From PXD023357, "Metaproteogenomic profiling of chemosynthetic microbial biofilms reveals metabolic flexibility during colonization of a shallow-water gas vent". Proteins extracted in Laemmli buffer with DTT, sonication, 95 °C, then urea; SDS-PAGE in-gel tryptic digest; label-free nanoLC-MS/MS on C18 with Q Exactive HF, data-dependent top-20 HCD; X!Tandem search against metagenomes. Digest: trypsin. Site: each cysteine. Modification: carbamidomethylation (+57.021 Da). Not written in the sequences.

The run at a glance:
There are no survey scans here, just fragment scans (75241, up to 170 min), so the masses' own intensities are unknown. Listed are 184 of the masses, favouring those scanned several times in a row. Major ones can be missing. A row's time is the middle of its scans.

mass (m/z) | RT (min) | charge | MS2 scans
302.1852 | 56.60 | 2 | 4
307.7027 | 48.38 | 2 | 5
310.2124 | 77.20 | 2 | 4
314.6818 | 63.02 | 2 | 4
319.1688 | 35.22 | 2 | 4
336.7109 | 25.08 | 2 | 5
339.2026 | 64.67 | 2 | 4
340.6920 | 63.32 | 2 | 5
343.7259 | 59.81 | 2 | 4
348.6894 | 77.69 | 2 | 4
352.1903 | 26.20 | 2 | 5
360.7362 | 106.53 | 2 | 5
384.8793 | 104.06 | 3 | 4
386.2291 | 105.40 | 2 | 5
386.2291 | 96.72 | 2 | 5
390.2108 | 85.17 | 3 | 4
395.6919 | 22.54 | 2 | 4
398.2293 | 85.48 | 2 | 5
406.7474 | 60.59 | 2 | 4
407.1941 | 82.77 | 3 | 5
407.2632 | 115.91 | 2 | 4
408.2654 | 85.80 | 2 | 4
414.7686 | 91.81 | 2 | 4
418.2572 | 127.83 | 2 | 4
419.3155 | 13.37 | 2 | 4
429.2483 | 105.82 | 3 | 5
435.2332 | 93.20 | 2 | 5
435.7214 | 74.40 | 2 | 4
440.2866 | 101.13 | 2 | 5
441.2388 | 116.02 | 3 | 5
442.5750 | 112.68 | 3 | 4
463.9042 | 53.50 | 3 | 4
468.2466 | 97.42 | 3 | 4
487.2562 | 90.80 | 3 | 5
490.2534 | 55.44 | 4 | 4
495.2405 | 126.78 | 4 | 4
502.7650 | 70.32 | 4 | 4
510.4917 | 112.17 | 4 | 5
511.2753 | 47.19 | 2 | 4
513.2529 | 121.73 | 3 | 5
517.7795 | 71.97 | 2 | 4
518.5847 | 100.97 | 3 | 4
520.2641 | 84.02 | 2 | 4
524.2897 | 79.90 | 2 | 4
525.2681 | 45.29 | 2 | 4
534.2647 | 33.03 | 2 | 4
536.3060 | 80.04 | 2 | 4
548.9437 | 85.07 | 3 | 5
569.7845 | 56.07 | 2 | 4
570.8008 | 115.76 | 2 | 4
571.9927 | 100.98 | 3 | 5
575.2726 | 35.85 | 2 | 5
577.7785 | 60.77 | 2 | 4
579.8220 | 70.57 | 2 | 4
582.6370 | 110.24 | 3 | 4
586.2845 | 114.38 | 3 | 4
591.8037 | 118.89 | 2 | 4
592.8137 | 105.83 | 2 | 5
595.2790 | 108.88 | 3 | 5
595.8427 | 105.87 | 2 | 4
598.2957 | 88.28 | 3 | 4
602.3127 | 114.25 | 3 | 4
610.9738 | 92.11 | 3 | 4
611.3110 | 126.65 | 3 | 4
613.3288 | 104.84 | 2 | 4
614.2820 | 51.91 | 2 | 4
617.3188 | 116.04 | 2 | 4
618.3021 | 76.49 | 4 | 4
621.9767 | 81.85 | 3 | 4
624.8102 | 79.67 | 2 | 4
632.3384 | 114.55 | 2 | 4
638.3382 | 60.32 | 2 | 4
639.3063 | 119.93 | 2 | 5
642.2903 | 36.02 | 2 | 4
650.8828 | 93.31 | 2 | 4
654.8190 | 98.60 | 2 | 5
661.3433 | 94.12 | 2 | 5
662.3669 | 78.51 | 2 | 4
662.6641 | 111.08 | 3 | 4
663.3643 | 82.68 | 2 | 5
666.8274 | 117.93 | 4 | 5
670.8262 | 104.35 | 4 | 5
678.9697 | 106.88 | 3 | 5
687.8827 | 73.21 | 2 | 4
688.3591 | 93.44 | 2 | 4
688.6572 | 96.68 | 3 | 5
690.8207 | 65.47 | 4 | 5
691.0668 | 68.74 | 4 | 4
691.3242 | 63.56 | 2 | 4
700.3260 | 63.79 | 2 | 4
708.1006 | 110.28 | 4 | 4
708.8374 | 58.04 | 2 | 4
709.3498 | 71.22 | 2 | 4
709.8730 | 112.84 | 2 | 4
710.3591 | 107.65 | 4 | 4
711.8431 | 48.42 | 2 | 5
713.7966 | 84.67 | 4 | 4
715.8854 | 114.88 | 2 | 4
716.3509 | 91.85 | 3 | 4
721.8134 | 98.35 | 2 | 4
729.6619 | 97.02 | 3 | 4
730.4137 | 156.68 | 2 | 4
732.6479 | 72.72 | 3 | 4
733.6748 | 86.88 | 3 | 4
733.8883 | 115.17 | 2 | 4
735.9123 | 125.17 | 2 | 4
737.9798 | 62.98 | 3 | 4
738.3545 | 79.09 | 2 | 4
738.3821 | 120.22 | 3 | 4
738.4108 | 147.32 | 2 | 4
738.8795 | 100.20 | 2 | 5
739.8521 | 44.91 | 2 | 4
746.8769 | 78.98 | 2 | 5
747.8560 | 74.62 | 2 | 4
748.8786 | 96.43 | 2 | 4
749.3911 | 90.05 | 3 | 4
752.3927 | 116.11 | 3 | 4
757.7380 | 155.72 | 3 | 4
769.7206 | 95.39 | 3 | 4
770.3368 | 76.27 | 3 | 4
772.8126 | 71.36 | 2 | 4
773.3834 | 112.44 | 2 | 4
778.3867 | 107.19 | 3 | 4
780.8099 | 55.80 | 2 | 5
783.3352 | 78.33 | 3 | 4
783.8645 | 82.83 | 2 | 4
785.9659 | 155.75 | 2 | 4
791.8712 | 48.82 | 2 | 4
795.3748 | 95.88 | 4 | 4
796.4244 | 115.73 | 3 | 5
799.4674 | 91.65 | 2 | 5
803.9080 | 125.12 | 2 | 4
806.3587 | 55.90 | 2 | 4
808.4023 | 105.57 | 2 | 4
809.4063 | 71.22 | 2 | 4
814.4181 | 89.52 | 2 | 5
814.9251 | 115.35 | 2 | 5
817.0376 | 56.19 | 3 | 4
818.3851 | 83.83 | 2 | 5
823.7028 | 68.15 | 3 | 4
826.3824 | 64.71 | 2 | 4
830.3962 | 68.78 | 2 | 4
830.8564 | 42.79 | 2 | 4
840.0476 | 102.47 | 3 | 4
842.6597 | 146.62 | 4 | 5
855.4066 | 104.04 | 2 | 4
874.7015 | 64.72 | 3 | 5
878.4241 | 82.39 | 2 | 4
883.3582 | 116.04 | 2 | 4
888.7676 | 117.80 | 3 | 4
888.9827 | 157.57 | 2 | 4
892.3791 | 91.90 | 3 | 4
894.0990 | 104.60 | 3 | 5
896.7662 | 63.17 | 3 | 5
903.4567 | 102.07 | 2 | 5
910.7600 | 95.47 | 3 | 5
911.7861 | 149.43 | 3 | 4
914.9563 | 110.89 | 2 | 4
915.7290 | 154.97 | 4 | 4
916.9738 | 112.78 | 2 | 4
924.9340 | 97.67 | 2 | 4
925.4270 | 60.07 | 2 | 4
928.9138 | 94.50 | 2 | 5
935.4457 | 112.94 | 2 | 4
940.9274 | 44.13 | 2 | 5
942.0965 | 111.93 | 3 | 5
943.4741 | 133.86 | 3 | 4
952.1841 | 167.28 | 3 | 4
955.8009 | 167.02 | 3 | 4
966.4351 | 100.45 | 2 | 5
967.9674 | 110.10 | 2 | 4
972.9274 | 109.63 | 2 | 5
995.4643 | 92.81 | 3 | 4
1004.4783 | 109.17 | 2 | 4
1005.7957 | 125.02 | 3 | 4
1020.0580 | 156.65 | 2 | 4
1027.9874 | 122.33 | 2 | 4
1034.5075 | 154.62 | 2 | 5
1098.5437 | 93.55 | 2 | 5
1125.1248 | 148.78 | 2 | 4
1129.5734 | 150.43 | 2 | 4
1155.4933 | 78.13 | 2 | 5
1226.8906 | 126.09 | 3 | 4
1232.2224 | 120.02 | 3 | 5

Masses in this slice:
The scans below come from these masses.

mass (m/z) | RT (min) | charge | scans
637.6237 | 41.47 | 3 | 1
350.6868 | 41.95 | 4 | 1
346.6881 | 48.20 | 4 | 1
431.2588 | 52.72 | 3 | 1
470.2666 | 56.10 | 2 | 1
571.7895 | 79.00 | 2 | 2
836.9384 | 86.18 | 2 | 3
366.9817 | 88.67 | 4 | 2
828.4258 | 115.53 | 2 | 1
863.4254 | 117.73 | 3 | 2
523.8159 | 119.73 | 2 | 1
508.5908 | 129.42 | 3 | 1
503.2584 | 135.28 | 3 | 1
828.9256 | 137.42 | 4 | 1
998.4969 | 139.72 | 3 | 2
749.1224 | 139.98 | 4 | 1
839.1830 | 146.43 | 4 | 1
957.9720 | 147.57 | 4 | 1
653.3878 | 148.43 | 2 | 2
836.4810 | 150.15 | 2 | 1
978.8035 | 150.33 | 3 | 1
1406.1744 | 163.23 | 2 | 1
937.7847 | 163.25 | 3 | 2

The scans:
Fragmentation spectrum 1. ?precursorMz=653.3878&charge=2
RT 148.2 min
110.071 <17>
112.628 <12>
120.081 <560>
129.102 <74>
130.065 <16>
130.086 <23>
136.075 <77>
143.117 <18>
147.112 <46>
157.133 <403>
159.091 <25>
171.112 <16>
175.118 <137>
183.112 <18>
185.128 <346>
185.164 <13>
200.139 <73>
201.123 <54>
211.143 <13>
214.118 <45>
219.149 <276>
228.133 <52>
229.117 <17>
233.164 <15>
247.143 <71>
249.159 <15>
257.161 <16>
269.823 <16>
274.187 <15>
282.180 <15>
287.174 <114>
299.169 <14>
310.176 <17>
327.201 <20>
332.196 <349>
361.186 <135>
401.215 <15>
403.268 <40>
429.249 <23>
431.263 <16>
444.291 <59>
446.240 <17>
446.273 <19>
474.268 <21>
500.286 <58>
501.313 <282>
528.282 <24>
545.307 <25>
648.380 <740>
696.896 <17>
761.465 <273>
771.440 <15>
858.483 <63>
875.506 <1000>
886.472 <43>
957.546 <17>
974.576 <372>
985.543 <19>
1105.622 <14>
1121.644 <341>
Peak assignments: y1 at 175.118, y2 at 274.187, y4 at 444.291, y5 at 501.313, y6 at 648.380, y7 at 761.465, y8 at 875.506, y9 at 974.576, y10 at 1121.644, b2 at 185.128, b3 at 332.196, b4 at 431.263, b5 at 545.307, y2-NH3 at 257.161, y8-NH3 at 858.483, y9-NH3 at 957.546, b5-NH3 at 528.282, a2 at 157.133, a4 at 403.268, internal GI-CO at 143.117, internal GI at 171.112, internal NI-CO at 200.139, internal VN at 214.118, internal FV-CO at 219.149, internal NI at 228.133, internal FV at 247.143, internal VNI at 327.201, internal FVN at 361.186, internal IFVN at 474.268, imm F at 120.081
Peptide candidates: {"AIFVNIFGGIVR": "confident, 99%"}

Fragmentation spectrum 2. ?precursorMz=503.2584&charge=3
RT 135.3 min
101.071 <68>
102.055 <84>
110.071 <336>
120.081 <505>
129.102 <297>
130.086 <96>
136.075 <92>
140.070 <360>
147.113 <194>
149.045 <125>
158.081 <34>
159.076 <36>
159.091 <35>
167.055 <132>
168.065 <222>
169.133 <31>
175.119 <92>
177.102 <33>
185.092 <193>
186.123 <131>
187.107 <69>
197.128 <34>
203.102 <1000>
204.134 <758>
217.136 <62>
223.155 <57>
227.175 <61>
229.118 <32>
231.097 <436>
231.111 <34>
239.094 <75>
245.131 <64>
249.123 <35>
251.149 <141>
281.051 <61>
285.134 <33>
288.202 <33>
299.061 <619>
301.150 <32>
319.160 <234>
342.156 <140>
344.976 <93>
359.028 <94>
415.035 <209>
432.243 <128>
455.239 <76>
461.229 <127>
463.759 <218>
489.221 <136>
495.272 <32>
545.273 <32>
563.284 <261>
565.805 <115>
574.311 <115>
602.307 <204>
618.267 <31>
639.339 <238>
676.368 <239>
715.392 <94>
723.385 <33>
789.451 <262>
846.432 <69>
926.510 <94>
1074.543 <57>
Peak assignments: y1 at 147.113, y2 at 204.134, y3 at 319.160, y4 at 432.243, y5 at 563.284, y6 at 676.368, y7 at 789.451, y8 at 926.510, y8 2+ at 463.759, y10 2+ at 565.805, y11 2+ at 639.339, b2 at 231.097, y1-H2O at 129.102, y1-NH3 at 130.086, y2-H2O at 186.123, y2-NH3 at 187.107, y3-H2O at 301.150, y5-H2O at 545.273, a2 at 203.102, internal IM-CO at 217.136, internal HL-CO at 223.155, internal LI at 227.175, internal LD at 229.118, internal IM at 245.131, internal HL at 251.149, internal FH at 285.134, internal GFH at 342.156, internal GFHL at 455.239, internal FGFH at 489.221, internal HLIM at 495.272, imm H at 110.071, imm F at 120.081
Peptide candidates: {"TQ(+0.98)FGFHLIMLDGK": "confident, 99%"}

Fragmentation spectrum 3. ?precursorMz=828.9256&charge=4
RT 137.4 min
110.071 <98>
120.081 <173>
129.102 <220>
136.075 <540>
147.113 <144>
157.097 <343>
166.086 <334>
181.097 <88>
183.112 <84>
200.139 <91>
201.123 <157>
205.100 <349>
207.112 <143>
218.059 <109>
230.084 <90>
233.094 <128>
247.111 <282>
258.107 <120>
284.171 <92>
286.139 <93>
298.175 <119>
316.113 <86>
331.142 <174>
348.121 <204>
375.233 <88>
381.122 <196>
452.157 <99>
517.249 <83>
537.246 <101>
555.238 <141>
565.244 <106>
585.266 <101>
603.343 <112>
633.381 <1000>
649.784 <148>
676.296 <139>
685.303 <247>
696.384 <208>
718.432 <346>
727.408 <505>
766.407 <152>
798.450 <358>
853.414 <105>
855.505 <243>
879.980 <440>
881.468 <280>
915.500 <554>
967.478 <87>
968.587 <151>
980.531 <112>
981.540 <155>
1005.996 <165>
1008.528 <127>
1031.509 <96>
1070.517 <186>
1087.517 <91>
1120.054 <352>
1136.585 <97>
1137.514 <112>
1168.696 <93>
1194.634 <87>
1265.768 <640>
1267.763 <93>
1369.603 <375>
Peak assignments: none made
Peptide candidates: no reliable match

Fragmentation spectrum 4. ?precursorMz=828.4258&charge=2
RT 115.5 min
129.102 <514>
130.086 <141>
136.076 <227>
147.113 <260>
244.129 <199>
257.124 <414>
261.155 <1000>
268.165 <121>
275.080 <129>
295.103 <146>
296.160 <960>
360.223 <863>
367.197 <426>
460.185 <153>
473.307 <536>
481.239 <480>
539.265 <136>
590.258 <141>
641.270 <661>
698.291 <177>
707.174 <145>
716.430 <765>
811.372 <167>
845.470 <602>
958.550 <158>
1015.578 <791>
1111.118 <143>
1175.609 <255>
Peak assignments: y1 at 147.113, y2 at 261.155, y3 at 360.223, y4 at 473.307, y7 at 716.430, y8 at 845.470, y9 at 958.550, y10 at 1015.578, y11 at 1175.609, b3 at 296.160, b4 at 367.197, b5 at 481.239, b6 at 641.270, b7 at 698.291, b8 at 811.372, y1-H2O at 129.102, y1-NH3 at 130.086, y2-NH3 at 244.129, a3 at 268.165, internal AAN at 257.124, internal NC at 275.080, internal CGLE at 460.185
Peptide candidates: {"(-17.03)-QIAANCGLEGSVIVNK": "confident, 99%"}

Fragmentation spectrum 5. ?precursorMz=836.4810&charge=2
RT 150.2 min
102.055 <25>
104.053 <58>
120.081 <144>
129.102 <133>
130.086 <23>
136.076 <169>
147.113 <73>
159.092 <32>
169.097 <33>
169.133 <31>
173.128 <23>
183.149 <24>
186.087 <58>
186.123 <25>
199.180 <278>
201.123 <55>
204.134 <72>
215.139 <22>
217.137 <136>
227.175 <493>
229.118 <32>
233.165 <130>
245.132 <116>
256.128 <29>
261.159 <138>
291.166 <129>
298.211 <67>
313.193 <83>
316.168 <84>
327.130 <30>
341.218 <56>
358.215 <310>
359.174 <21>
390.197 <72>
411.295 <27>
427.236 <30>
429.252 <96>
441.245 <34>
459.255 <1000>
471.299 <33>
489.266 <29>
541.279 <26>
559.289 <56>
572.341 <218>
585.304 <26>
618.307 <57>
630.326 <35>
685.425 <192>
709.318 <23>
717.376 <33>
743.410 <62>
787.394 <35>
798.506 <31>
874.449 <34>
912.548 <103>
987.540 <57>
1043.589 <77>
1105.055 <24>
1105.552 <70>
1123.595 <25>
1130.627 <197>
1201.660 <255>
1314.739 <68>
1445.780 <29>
Peak assignments: y1 at 147.113, y2 at 204.134, y3 at 291.166, y5 at 459.255, y6 at 572.341, y7 at 685.425, y8 at 798.506, y9 at 912.548, y10 at 1043.589, y11 at 1130.627, y12 at 1201.660, y13 at 1314.739, y14 at 1445.780, b2 at 227.175, b3 at 358.215, b4 at 471.299, b8 at 874.449, b9 at 987.540, y1-H2O at 129.102, y1-NH3 at 130.086, y2-H2O at 186.123, y5-H2O at 441.245, a2 at 199.180, internal PA at 169.097, internal LM-CO at 217.137, internal LM at 245.132, internal PAS at 256.128, internal MLA at 316.168, internal NIL at 341.218, internal MNI at 359.174, internal LMLA at 429.252, imm M at 104.053
Peptide candidates: {"ILMLASMNILLPASGK": "confident, 99%"}

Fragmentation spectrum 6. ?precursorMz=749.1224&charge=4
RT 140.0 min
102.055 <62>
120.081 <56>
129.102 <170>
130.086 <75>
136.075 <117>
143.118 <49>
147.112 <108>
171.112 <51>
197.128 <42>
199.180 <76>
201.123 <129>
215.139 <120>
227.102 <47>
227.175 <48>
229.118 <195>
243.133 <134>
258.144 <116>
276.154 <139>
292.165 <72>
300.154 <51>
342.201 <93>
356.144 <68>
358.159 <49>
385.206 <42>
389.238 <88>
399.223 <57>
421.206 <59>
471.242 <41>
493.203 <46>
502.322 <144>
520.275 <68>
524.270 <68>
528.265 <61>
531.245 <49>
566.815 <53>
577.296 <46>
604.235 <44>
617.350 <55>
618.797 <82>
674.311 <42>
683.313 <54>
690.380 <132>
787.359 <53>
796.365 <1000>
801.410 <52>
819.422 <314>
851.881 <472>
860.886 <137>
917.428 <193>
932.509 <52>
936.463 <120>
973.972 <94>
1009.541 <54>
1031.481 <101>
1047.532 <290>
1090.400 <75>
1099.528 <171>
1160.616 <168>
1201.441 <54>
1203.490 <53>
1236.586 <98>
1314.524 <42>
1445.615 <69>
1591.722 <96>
Peak assignments: none made
Peptide candidates: unidentified

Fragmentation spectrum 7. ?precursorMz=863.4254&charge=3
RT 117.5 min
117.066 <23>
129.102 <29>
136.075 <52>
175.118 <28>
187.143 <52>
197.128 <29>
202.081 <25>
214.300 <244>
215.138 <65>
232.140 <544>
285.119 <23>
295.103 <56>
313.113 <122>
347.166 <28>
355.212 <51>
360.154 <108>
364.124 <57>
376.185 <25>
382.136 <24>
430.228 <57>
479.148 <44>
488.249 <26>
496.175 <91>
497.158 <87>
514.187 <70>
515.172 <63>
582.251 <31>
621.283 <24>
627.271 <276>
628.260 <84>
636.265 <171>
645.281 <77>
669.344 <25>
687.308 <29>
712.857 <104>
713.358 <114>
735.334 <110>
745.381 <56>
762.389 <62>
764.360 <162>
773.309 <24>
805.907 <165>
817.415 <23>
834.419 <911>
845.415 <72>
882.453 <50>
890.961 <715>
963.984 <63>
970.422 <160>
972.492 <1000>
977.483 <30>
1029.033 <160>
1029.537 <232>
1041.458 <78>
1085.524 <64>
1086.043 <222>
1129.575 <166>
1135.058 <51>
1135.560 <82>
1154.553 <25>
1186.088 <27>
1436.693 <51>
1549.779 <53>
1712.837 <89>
Peak assignments: y1 at 175.118, y2 at 232.140, y3 at 347.166, y7 at 745.381, y12 2+ at 669.344, y13 2+ at 712.857, y14 2+ at 762.389, y15 2+ at 805.907, y16 2+ at 834.419, y17 2+ at 890.961, y18 2+ at 972.492, y19 2+ at 1029.033, y21 2+ at 1129.575, b7 at 645.281, y17-NH3 2+ at 882.453, y18-NH3 2+ at 963.984, b4-H2O at 313.113, b6-H2O at 514.187, b6-NH3 at 515.172, b7-H2O at 627.271, b7-NH3 at 628.260, internal LT-CO at 187.143, internal LT-H2O at 197.128, internal SN at 202.081, internal LT at 215.138, imm Y at 136.075, y13 2+ isotope at 713.358, y19 2+ isotope at 1029.537
Peptide candidates: {"EGGSSNIYLGSVSSSYVRPLTSN(+0.98)GR": "confident, 99%"}

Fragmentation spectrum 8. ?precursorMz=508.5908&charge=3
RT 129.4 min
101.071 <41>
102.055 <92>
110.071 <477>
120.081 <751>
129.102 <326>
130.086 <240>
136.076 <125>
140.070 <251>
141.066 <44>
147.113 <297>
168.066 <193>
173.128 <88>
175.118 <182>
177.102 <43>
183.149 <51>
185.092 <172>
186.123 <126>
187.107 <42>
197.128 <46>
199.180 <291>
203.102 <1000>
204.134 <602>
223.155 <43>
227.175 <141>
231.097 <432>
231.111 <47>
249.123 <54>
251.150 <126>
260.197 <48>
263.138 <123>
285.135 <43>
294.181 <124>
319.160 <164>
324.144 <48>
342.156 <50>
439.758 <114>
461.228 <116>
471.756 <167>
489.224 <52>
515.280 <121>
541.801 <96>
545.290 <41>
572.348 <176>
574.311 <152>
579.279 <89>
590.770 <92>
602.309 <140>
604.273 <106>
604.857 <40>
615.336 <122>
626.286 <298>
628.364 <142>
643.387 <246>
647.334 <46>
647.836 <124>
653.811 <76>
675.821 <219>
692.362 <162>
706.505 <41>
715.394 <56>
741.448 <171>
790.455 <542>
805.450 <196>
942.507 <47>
Relative to scan 2, the neutral mass is about 16.00 Da heavier. Shared peaks include scan 2's b2, y1, y2 and y3. Shifted by that mass, divided by the ion's charge: scan 2's y5 to 579.279, y6 to 692.362, y7 to 805.450, y8 to 942.507, y8 2+ to 471.756.
Peak assignments: y1 at 147.113, y2 at 204.134, y3 at 319.160, y5 at 579.279, y6 at 692.362, y7 at 805.450, y8 at 942.507, y8 2+ at 471.756, y9 2+ at 545.290, y11 2+ at 647.334, b2 at 231.097, y1-H2O at 129.102, y1-NH3 at 130.086, y2-H2O at 186.123, y2-NH3 at 187.107, y5-CH4SO at 515.280, y6-CH4SO at 628.364, y7-CH4SO at 741.448, y8-CH4SO 2+ at 439.758, y11-CH4SO 2+ at 615.336, a2 at 203.102, internal LI-CO at 199.180, internal HL-CO at 223.155, internal LI at 227.175, internal HL at 251.150, internal FH at 285.135, internal GFH at 342.156, internal FGFH at 489.224, imm H at 110.071, imm F at 120.081
Peptide candidates: {"TQ(+0.98)FGFHLIM(+15.99)LDGK": "fairly confident, 90%"}

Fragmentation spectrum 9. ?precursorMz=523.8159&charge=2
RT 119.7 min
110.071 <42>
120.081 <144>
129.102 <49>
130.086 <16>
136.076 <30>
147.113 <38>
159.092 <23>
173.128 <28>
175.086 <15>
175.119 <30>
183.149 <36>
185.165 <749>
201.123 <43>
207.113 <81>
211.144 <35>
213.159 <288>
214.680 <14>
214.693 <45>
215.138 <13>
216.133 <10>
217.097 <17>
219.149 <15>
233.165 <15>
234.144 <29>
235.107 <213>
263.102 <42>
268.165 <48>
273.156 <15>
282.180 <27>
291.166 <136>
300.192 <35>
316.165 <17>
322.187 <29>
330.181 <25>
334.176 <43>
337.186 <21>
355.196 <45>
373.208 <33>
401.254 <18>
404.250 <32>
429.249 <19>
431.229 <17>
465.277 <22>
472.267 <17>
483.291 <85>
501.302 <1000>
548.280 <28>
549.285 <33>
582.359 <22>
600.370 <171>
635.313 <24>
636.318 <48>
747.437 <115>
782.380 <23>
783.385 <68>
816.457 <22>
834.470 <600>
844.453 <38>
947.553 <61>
Peak assignments: y1 at 147.113, y2 at 234.144, y3 at 291.166, y4 at 404.250, y5 at 501.302, y6 at 600.370, y7 at 747.437, y8 at 834.470, y9 at 947.553, b2 at 213.159, b3 at 300.192, y1-H2O at 129.102, y1-NH3 at 130.086, y2-H2O at 216.133, y3-H2O at 273.156, y5-H2O at 483.291, y6-H2O at 582.359, y8-H2O at 816.457, y9-H2O 2+ at 465.277, b3-H2O at 282.180, b4-H2O at 429.249, a2 at 185.165, internal LS-CO at 173.128, internal PL-CO at 183.149, internal LS at 201.123, internal SF-CO at 207.113, internal PL at 211.144, internal SF-H2O at 217.097, internal SF at 235.107, internal PLG at 268.165, internal SFV-H2O at 316.165, internal SFV at 334.176, internal PLGS at 355.196, internal SFVP at 431.229, imm F at 120.081
Peptide candidates: {"VLSFVPLGSK": "confident, 99%"}

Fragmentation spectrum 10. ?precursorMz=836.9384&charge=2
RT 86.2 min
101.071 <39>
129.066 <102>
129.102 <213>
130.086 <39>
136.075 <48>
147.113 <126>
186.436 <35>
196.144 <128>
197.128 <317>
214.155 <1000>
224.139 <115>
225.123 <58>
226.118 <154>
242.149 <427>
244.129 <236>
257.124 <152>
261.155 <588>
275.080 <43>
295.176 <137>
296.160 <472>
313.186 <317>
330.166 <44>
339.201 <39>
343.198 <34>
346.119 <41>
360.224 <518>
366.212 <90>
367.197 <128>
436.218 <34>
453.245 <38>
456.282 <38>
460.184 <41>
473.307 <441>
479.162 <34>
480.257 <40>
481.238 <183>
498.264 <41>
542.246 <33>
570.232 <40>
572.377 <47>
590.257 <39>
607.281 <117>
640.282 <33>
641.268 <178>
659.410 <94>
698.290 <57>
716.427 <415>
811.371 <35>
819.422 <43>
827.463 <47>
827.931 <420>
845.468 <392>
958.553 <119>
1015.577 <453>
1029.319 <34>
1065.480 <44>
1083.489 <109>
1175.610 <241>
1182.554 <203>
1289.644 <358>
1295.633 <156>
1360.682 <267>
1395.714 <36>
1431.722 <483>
Relative to scan 4, the neutral mass is about 17.03 Da heavier. Shared peaks include scan 4's y2, y3, y4, y7, y8, y9, y10 and y11. Shifted by that mass: scan 4's b3 to 313.186, b5 to 498.264.
Peak assignments: y1 at 147.113, y2 at 261.155, y3 at 360.224, y4 at 473.307, y5 at 572.377, y6 at 659.410, y7 at 716.427, y8 at 845.468, y9 at 958.553, y10 at 1015.577, y11 at 1175.610, y12 at 1289.644, y13 at 1360.682, y14 at 1431.722, b2 at 242.149, b3 at 313.186, b5 at 498.264, y1-H2O at 129.102, y1-NH3 at 130.086, y2-NH3 at 244.129, y3-NH3 at 343.198, y4-NH3 at 456.282, y8-H2O at 827.463, b2-H2O at 224.139, b2-NH3 at 225.123, b3-H2O at 295.176, b3-NH3 at 296.160, b4-H2O at 366.212, b4-NH3 at 367.197, b5-H2O at 480.257, b5-NH3 at 481.238, b6-H2O at 640.282, b6-NH3 at 641.268, b7-NH3 at 698.290, b8-NH3 at 811.371, b11-H2O at 1083.489, b12-H2O at 1182.554, b13-H2O at 1295.633, a1 at 101.071, a2 at 214.155, p-H2O 2+ at 827.931, internal AAN at 257.124, internal NC at 275.080, internal ANC at 346.119, internal CGLE at 460.184
Peptide candidates: {"QIAANCGLEGSVIVNK": "confident, 99%"}

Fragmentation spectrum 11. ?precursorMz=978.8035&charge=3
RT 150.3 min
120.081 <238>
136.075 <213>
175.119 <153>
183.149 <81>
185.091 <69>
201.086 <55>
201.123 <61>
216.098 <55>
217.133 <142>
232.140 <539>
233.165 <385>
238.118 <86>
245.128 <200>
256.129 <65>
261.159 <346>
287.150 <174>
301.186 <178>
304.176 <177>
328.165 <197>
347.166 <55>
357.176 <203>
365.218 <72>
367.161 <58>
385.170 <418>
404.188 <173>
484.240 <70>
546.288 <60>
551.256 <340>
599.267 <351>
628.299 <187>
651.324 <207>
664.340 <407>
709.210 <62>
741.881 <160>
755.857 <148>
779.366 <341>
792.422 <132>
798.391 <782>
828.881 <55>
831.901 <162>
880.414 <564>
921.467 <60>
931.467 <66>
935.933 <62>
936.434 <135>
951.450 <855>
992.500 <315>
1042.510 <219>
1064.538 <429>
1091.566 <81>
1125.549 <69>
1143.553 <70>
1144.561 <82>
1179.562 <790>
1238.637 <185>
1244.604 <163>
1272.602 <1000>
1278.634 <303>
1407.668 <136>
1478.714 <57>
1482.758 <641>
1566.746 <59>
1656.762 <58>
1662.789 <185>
Peak assignments: y1 at 175.119, y2 at 232.140, y3 at 347.166, y4 at 404.188, y5 at 551.256, y6 at 664.340, y7 at 779.366, y8 at 880.414, y9 at 951.450, y10 at 1064.538, y11 at 1179.562, y12 at 1278.634, y13 at 1407.668, y14 at 1478.714, y16 at 1662.789, y16 2+ at 831.901, b2 at 304.176, b5 at 651.324, b6 at 798.391, b8 at 1042.510, b9 at 1143.553, b10 at 1272.602, b14 at 1656.762, b14 2+ at 828.881, b16 2+ at 935.933, b2-NH3 at 287.150, b9-H2O at 1125.549, b13-NH3 2+ at 755.857, a10 at 1244.604, internal PS at 185.091, internal AE at 201.086, internal FP-CO at 217.133, internal LF-CO at 233.165, internal PSA-H2O at 238.118, internal FP at 245.128, internal PSA at 256.129, internal LF at 261.159, internal EPSA at 385.170, internal PSAEV at 484.240, internal PSAEVD at 599.267, imm F at 120.081, imm Y at 136.075, b16 2+ isotope at 936.434, b9 isotope at 1144.561
Peptide candidates: {"FRPSYFPFTEPSAEVDIATN(+0.98)LFGDGR": "confident, 99%"}

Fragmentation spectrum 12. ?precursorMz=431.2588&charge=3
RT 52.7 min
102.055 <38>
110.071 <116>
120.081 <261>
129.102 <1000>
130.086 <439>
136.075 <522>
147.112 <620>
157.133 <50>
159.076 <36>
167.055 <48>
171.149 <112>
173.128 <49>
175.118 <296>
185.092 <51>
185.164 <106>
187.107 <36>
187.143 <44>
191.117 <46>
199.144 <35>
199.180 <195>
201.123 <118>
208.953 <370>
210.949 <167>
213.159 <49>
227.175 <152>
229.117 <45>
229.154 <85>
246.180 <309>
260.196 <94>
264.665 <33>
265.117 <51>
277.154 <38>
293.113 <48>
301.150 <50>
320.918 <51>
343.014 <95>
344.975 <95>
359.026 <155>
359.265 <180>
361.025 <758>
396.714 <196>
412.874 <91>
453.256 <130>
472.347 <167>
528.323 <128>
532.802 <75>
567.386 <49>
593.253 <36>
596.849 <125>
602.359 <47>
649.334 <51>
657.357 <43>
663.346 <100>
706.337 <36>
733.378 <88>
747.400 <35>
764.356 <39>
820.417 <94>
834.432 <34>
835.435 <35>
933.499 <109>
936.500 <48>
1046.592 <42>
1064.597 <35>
Peak assignments: y1 at 147.112, y2 at 246.180, y3 at 359.265, y4 at 472.347, y8 at 936.500, y9 at 1064.597, y9 2+ at 532.802, y10 2+ at 596.849, b6 at 657.357, b7 at 820.417, b8 at 933.499, b9 at 1046.592, y1-H2O at 129.102, y1-NH3 at 130.086, y2-NH3 at 229.154, internal KGD at 301.150, imm E at 102.055, imm Y at 136.075
Peptide candidates: {"VKKGDEYLLVK": "confident, 99%"}

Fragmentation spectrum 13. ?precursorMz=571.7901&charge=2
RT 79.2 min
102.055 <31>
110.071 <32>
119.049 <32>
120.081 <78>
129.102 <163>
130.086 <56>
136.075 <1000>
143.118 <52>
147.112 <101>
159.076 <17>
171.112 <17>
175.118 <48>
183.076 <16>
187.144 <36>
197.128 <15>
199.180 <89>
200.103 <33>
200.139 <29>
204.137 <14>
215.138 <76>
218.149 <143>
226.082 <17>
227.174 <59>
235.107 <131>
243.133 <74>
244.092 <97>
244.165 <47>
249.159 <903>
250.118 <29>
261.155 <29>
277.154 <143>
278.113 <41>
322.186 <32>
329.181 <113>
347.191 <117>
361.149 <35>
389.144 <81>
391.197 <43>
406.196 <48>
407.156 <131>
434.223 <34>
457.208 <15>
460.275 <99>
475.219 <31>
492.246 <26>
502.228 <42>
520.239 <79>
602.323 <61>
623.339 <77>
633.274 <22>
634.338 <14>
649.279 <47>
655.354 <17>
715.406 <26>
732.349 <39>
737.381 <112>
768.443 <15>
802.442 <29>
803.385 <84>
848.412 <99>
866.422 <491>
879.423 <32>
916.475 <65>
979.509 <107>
Peak assignments: y1 at 147.112, y2 at 218.149, y3 at 347.191, y4 at 460.275, y5 at 623.339, y6 at 737.381, y7 at 866.422, y8 at 979.509, b2 at 277.154, b3 at 406.196, b4 at 520.239, y1-H2O at 129.102, y1-NH3 at 130.086, y2-H2O at 200.139, y3-H2O at 329.181, y7-H2O at 848.412, b4-H2O at 502.228, a2 at 249.159, a4 at 492.246, internal IE-CO at 215.138, internal EN-H2O at 226.082, internal IE at 243.133, internal EN at 244.092, internal NY-CO at 250.118, internal NY at 278.113, internal ENY-H2O at 389.144, internal NYL at 391.197, internal ENY at 407.156, imm E at 102.055, imm Y at 136.075
Peptide candidates: {"YIENYLEAK": "confident, 99%"}

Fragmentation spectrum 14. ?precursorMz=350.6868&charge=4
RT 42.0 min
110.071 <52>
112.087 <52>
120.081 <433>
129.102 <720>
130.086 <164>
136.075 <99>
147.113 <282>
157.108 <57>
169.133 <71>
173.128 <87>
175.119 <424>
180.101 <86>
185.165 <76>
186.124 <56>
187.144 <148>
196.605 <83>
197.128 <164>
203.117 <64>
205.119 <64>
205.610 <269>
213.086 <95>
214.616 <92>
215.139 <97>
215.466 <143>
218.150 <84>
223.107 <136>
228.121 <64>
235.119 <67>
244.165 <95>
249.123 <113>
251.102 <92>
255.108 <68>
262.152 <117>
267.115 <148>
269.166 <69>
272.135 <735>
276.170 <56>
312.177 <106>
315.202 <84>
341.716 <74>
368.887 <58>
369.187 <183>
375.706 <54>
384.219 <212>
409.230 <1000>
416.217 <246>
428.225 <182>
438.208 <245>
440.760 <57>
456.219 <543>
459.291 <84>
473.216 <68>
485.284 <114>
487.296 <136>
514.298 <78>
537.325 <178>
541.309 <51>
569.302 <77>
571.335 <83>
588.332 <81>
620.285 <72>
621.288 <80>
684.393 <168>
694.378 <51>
Peak assignments: y1 at 175.119, y2 at 312.177, y3 at 409.230, y3 2+ at 205.119, y4 at 537.325, y4 2+ at 269.166, y5 at 684.393, y6 2+ at 416.217, b2 at 272.135, b3 at 369.187, b4 at 456.219, b5 at 569.302, y1-H2O at 157.108, y3-NH3 2+ at 196.605, y6-CH4SO 2+ at 384.219, b2-NH3 at 255.108, b4-H2O at 438.208, a4 at 428.225, a5 at 541.309, internal DP at 213.086, internal PH at 235.119, internal FK at 276.170, imm H at 110.071, imm R-NH3 at 112.087, imm F at 120.081
Peptide candidates: {"RDPSIM(+15.99)FKPHR": "confident, 99%"}

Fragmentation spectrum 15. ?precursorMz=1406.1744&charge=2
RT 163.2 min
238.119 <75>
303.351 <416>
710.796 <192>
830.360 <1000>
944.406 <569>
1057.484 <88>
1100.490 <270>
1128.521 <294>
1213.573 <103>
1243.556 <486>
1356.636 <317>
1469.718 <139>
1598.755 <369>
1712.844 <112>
Peak assignments: y7 at 830.360, y8 at 944.406, y9 at 1057.484, y10 at 1128.521, y11 at 1243.556, y12 at 1356.636, y13 at 1469.718
Peptide candidates: {"VGPTMEEDELIQLIDALNPENEEGR": "fairly confident, 90%"}

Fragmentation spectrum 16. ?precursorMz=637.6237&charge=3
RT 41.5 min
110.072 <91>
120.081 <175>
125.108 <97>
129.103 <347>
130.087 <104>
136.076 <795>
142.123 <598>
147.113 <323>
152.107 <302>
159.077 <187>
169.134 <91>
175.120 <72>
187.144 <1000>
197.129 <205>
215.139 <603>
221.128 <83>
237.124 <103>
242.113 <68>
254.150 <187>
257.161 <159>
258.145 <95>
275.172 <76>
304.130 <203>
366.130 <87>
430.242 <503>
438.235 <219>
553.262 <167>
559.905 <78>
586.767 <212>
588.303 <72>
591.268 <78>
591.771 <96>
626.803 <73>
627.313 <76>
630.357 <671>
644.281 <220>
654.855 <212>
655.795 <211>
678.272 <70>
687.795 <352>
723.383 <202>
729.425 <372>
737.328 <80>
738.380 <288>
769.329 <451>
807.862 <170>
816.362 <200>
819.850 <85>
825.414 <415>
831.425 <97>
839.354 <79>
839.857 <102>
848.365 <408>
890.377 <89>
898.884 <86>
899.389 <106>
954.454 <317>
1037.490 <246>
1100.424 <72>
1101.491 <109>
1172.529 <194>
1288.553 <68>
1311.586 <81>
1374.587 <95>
Peak assignments: none made
Peptide candidates: no reliable match

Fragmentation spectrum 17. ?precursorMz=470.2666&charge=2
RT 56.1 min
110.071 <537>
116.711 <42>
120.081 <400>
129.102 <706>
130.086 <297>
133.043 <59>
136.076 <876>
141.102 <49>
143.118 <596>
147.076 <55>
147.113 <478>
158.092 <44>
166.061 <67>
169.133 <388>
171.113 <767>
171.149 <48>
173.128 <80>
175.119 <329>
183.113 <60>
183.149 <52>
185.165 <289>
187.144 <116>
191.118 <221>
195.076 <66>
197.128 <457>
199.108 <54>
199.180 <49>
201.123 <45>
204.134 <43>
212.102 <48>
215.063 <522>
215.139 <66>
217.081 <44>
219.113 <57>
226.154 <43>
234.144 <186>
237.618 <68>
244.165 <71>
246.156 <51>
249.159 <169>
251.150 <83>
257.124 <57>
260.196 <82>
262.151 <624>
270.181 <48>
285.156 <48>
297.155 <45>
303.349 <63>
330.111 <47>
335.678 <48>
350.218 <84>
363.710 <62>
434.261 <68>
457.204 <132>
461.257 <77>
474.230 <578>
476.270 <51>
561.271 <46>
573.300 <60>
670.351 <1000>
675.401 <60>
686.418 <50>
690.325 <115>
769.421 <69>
Peak assignments: y1 at 175.119, y2 at 262.151, y4 at 474.230, y4 2+ at 237.618, y5 at 573.300, y6 at 670.351, y6 2+ at 335.678, y7 at 769.421, b2 at 171.113, b3 at 270.181, y1-NH3 at 158.092, y4-NH3 at 457.204, a2 at 143.118, p-H2O 2+ at 461.257
Peptide candidates: {"AVVPVPDSR": "confident, 98%"}

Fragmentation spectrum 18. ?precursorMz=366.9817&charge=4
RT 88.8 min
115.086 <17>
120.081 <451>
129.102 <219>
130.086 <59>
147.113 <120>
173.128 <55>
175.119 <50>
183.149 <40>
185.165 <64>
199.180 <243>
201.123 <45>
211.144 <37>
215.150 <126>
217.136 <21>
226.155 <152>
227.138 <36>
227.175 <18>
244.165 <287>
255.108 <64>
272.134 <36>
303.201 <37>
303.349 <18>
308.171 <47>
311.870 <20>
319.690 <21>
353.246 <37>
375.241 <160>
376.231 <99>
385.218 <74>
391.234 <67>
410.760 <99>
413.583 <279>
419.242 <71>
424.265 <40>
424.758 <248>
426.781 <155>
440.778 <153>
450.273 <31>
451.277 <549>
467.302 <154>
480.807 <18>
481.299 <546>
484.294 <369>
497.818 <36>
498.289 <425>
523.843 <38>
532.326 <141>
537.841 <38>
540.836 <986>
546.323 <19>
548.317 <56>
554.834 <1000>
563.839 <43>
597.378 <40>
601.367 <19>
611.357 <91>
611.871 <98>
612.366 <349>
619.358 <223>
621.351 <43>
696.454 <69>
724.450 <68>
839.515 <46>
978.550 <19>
Peak assignments: y1 at 147.113, y2 at 244.165, y3 at 391.234, y5 at 601.367, y9 3+ at 375.241, y10 3+ at 413.583, y11 3+ at 451.277, b2 at 227.175, b8 2+ at 481.299, b9 2+ at 537.841, y1-H2O at 129.102, y1-NH3 at 130.086, y2-H2O at 226.155, y2-NH3 at 227.138, y10-NH3 2+ at 611.357, b7-NH3 2+ at 424.265, a2 at 199.180, internal IDR at 385.218, internal PIRPLF at 724.450, imm F at 120.081
Peptide candidates: {"LIDRPIRPLFPK": "fairly confident, 85%", "LIDRPLRPLFPK": "doubtful, 10%"}
These differ only by I and L, which have the same mass.

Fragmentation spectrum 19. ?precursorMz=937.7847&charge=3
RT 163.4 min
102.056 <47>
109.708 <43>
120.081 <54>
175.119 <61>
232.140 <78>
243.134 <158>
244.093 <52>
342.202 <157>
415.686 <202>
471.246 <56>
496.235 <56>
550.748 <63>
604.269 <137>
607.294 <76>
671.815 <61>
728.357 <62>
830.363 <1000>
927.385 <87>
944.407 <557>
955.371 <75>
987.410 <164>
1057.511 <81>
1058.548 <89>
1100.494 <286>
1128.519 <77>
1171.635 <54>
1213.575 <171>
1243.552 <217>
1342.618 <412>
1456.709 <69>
Same neutral mass as scan 15, in a different charge state and at about the same time. The peaks in common include scan 15's y7, y8, y10 and y11.
Peak assignments: y1 at 175.119, y2 at 232.140, y5 at 604.269, y7 at 830.363, y7 2+ at 415.686, y8 at 944.407, y10 at 1128.519, y11 at 1243.552, b12 at 1342.618, y8-NH3 at 927.385, internal EL at 243.134, internal EN at 244.093, internal LID at 342.202, internal DELI at 471.246, imm E at 102.056
Peptide candidates: {"VGPTMEEDELIQLIDALNPENEEGR": "fairly confident, 90%"}

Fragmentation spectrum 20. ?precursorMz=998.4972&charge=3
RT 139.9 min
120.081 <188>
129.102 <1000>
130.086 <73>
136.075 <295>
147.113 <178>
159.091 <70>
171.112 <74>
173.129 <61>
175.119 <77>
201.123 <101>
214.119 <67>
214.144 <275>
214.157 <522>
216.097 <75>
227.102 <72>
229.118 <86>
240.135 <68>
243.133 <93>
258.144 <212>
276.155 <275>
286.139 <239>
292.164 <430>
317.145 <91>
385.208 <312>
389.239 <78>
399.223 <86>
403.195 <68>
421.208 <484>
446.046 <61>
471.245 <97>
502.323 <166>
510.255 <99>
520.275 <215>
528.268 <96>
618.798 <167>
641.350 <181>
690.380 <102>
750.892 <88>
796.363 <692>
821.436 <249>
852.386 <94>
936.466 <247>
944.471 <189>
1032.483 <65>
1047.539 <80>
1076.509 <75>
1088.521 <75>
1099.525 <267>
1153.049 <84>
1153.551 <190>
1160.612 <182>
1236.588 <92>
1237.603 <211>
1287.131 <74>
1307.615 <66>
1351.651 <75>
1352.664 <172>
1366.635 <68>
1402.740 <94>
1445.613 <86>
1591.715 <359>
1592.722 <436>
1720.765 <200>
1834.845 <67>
Peak assignments: none made
Peptide candidates: no peptide assigned

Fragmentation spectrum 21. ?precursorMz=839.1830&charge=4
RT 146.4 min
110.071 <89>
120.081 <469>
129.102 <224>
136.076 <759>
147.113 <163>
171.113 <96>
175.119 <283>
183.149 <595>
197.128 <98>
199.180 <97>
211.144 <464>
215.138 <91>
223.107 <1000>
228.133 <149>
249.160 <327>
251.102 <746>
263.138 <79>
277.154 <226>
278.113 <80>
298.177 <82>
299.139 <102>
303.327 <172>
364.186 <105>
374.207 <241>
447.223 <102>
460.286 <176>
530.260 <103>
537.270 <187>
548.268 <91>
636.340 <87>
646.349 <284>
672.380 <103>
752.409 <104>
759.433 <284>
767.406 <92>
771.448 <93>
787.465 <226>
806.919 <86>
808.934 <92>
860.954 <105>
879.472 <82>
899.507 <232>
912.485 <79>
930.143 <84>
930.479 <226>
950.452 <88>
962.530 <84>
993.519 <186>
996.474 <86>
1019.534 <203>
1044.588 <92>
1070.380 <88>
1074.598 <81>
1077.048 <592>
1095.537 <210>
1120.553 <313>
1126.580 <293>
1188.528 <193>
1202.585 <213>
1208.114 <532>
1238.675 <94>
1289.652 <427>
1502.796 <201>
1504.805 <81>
Peak assignments: y1 at 175.119, y4 at 460.286, y6 at 646.349, y7 at 759.433, y10 at 1074.598, y14 at 1502.796, y17 2+ at 912.485, y19 2+ at 1019.534, y20 2+ at 1077.048, y21 2+ at 1126.580, y22 2+ at 1208.114, y23 2+ at 1289.652, y25 3+ at 930.143, b2 at 251.102, b3 at 364.186, b4-H2O at 447.223, b5-H2O at 548.268, a2 at 223.107, internal VA at 171.113, internal PI-CO at 183.149, internal IT-H2O at 197.128, internal PI at 211.144, internal IT at 215.138, internal YI-CO at 249.160, internal YV at 263.138, internal YI at 277.154, internal PIY at 374.207, internal PIYY at 537.270, internal PIYYV at 636.340, imm H at 110.071, imm Y at 136.076, y25 3+ isotope at 930.479
Peptide candidates: {"SYITTPIYYVN(+0.98)DVAHIGHAYTTIIADTLAR": "confident, 98%"}

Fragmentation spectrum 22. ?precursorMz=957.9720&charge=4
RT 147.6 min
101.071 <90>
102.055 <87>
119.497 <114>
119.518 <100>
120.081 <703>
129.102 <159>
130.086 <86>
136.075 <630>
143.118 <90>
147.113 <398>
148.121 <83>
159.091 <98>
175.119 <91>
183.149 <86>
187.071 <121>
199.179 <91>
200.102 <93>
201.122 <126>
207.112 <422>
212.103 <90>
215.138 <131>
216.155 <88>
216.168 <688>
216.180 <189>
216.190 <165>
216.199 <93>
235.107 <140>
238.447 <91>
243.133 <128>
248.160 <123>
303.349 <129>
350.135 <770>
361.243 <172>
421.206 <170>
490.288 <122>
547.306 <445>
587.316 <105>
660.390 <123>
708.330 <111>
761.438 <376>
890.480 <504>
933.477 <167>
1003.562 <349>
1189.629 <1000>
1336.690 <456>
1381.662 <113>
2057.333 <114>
Peak assignments: y1 at 147.113, y2 at 248.160, y3 at 361.243, y4 at 490.288, y5 at 547.306, y6 at 660.390, y7 at 761.438, y8 at 890.480, y9 at 1003.562, y11 at 1189.629, y12 at 1336.690, b2 at 235.107, b3 at 350.135, b13 at 1381.662, y1-H2O at 129.102, y1-NH3 at 130.086, a2 at 207.112, internal AD at 187.071, internal AQ at 200.102, internal SL at 201.122, internal TL at 215.138, internal EL at 243.133, internal VSFS at 421.206, imm Q at 101.071, imm E at 102.055, imm F at 120.081, imm Y at 136.075
Peptide candidates: {"AYDVSFSLGDGLRPGSLADANDAAQFGELETLGELTK picked at isotope +1": "fairly confident, 90%"}

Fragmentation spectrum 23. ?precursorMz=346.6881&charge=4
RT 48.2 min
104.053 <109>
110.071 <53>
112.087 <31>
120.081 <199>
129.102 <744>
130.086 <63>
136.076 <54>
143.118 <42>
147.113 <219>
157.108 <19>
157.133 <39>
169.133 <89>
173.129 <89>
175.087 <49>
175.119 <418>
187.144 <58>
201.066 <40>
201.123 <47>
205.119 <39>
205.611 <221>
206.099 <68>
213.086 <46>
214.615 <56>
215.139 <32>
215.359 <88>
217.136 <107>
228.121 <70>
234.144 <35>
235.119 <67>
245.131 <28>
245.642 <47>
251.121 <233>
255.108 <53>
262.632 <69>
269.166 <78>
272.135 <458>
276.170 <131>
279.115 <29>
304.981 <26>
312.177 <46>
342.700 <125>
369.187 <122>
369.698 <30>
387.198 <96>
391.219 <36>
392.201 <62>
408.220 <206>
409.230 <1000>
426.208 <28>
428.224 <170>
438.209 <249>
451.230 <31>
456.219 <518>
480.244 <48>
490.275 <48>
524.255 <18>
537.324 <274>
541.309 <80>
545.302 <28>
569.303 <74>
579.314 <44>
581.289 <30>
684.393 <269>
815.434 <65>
Relative to scan 14, the neutral mass is about 15.99 Da lighter. Shared peaks include scan 14's b5, y1, y2, y3, y3 2+, y4, y4 2+ and y5. Shifted by that mass, divided by the ion's charge: that scan's y6 2+ to 408.220.
Peak assignments: y1 at 175.119, y2 at 312.177, y3 at 409.230, y3 2+ at 205.119, y4 at 537.324, y4 2+ at 269.166, y5 at 684.393, y5 2+ at 342.700, y6 at 815.434, y6 2+ at 408.220, b2 at 272.135, b3 at 369.187, b4 at 456.219, b5 at 569.303, y1-H2O at 157.108, y3-H2O at 391.219, y3-NH3 at 392.201, b2-NH3 at 255.108, b4-H2O at 438.209, a4 at 428.224, a5 at 541.309, internal SI-CO at 173.129, internal SI at 201.123, internal DP at 213.086, internal IM-CO at 217.136, internal PH at 235.119, internal IM at 245.131, internal MF-CO at 251.121, internal FK at 276.170, internal MF at 279.115, imm M at 104.053, imm H at 110.071, imm R-NH3 at 112.087, imm F at 120.081
Peptide candidates: {"RDPSIMFKPHR": "confident, 99%"}

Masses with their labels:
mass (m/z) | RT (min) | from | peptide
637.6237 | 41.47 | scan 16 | unknown
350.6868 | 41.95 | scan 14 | RDPSIM(+15.99)FKPHR
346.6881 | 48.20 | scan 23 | RDPSIMFKPHR
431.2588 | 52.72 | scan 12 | VKKGDEYLLVK
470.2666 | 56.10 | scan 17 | AVVPVPDSR
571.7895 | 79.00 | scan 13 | YIENYLEAK
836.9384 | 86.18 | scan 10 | QIAANCGLEGSVIVNK
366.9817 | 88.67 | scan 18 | LIDRPIRPLFPK
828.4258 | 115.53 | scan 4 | (-17.03)-QIAANCGLEGSVIVNK
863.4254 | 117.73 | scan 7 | EGGSSNIYLGSVSSSYVRPLTSN(+0.98)GR
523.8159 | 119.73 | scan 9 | VLSFVPLGSK
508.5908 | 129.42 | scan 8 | TQ(+0.98)FGFHLIM(+15.99)LDGK
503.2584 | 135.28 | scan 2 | TQ(+0.98)FGFHLIMLDGK
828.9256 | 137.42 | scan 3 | unknown
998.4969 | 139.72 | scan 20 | unknown
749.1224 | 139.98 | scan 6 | unknown
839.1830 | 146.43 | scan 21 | SYITTPIYYVN(+0.98)DVAHIGHAYTTIIADTLAR
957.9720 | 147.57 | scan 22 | AYDVSFSLGDGLRPGSLADANDAAQFGELETLGELTK picked at isotope +1
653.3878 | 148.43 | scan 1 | AIFVNIFGGIVR
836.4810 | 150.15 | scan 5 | ILMLASMNILLPASGK
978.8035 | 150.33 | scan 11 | FRPSYFPFTEPSAEVDIATN(+0.98)LFGDGR
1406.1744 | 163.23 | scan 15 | VGPTMEEDELIQLIDALNPENEEGR
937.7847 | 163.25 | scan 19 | VGPTMEEDELIQLIDALNPENEEGR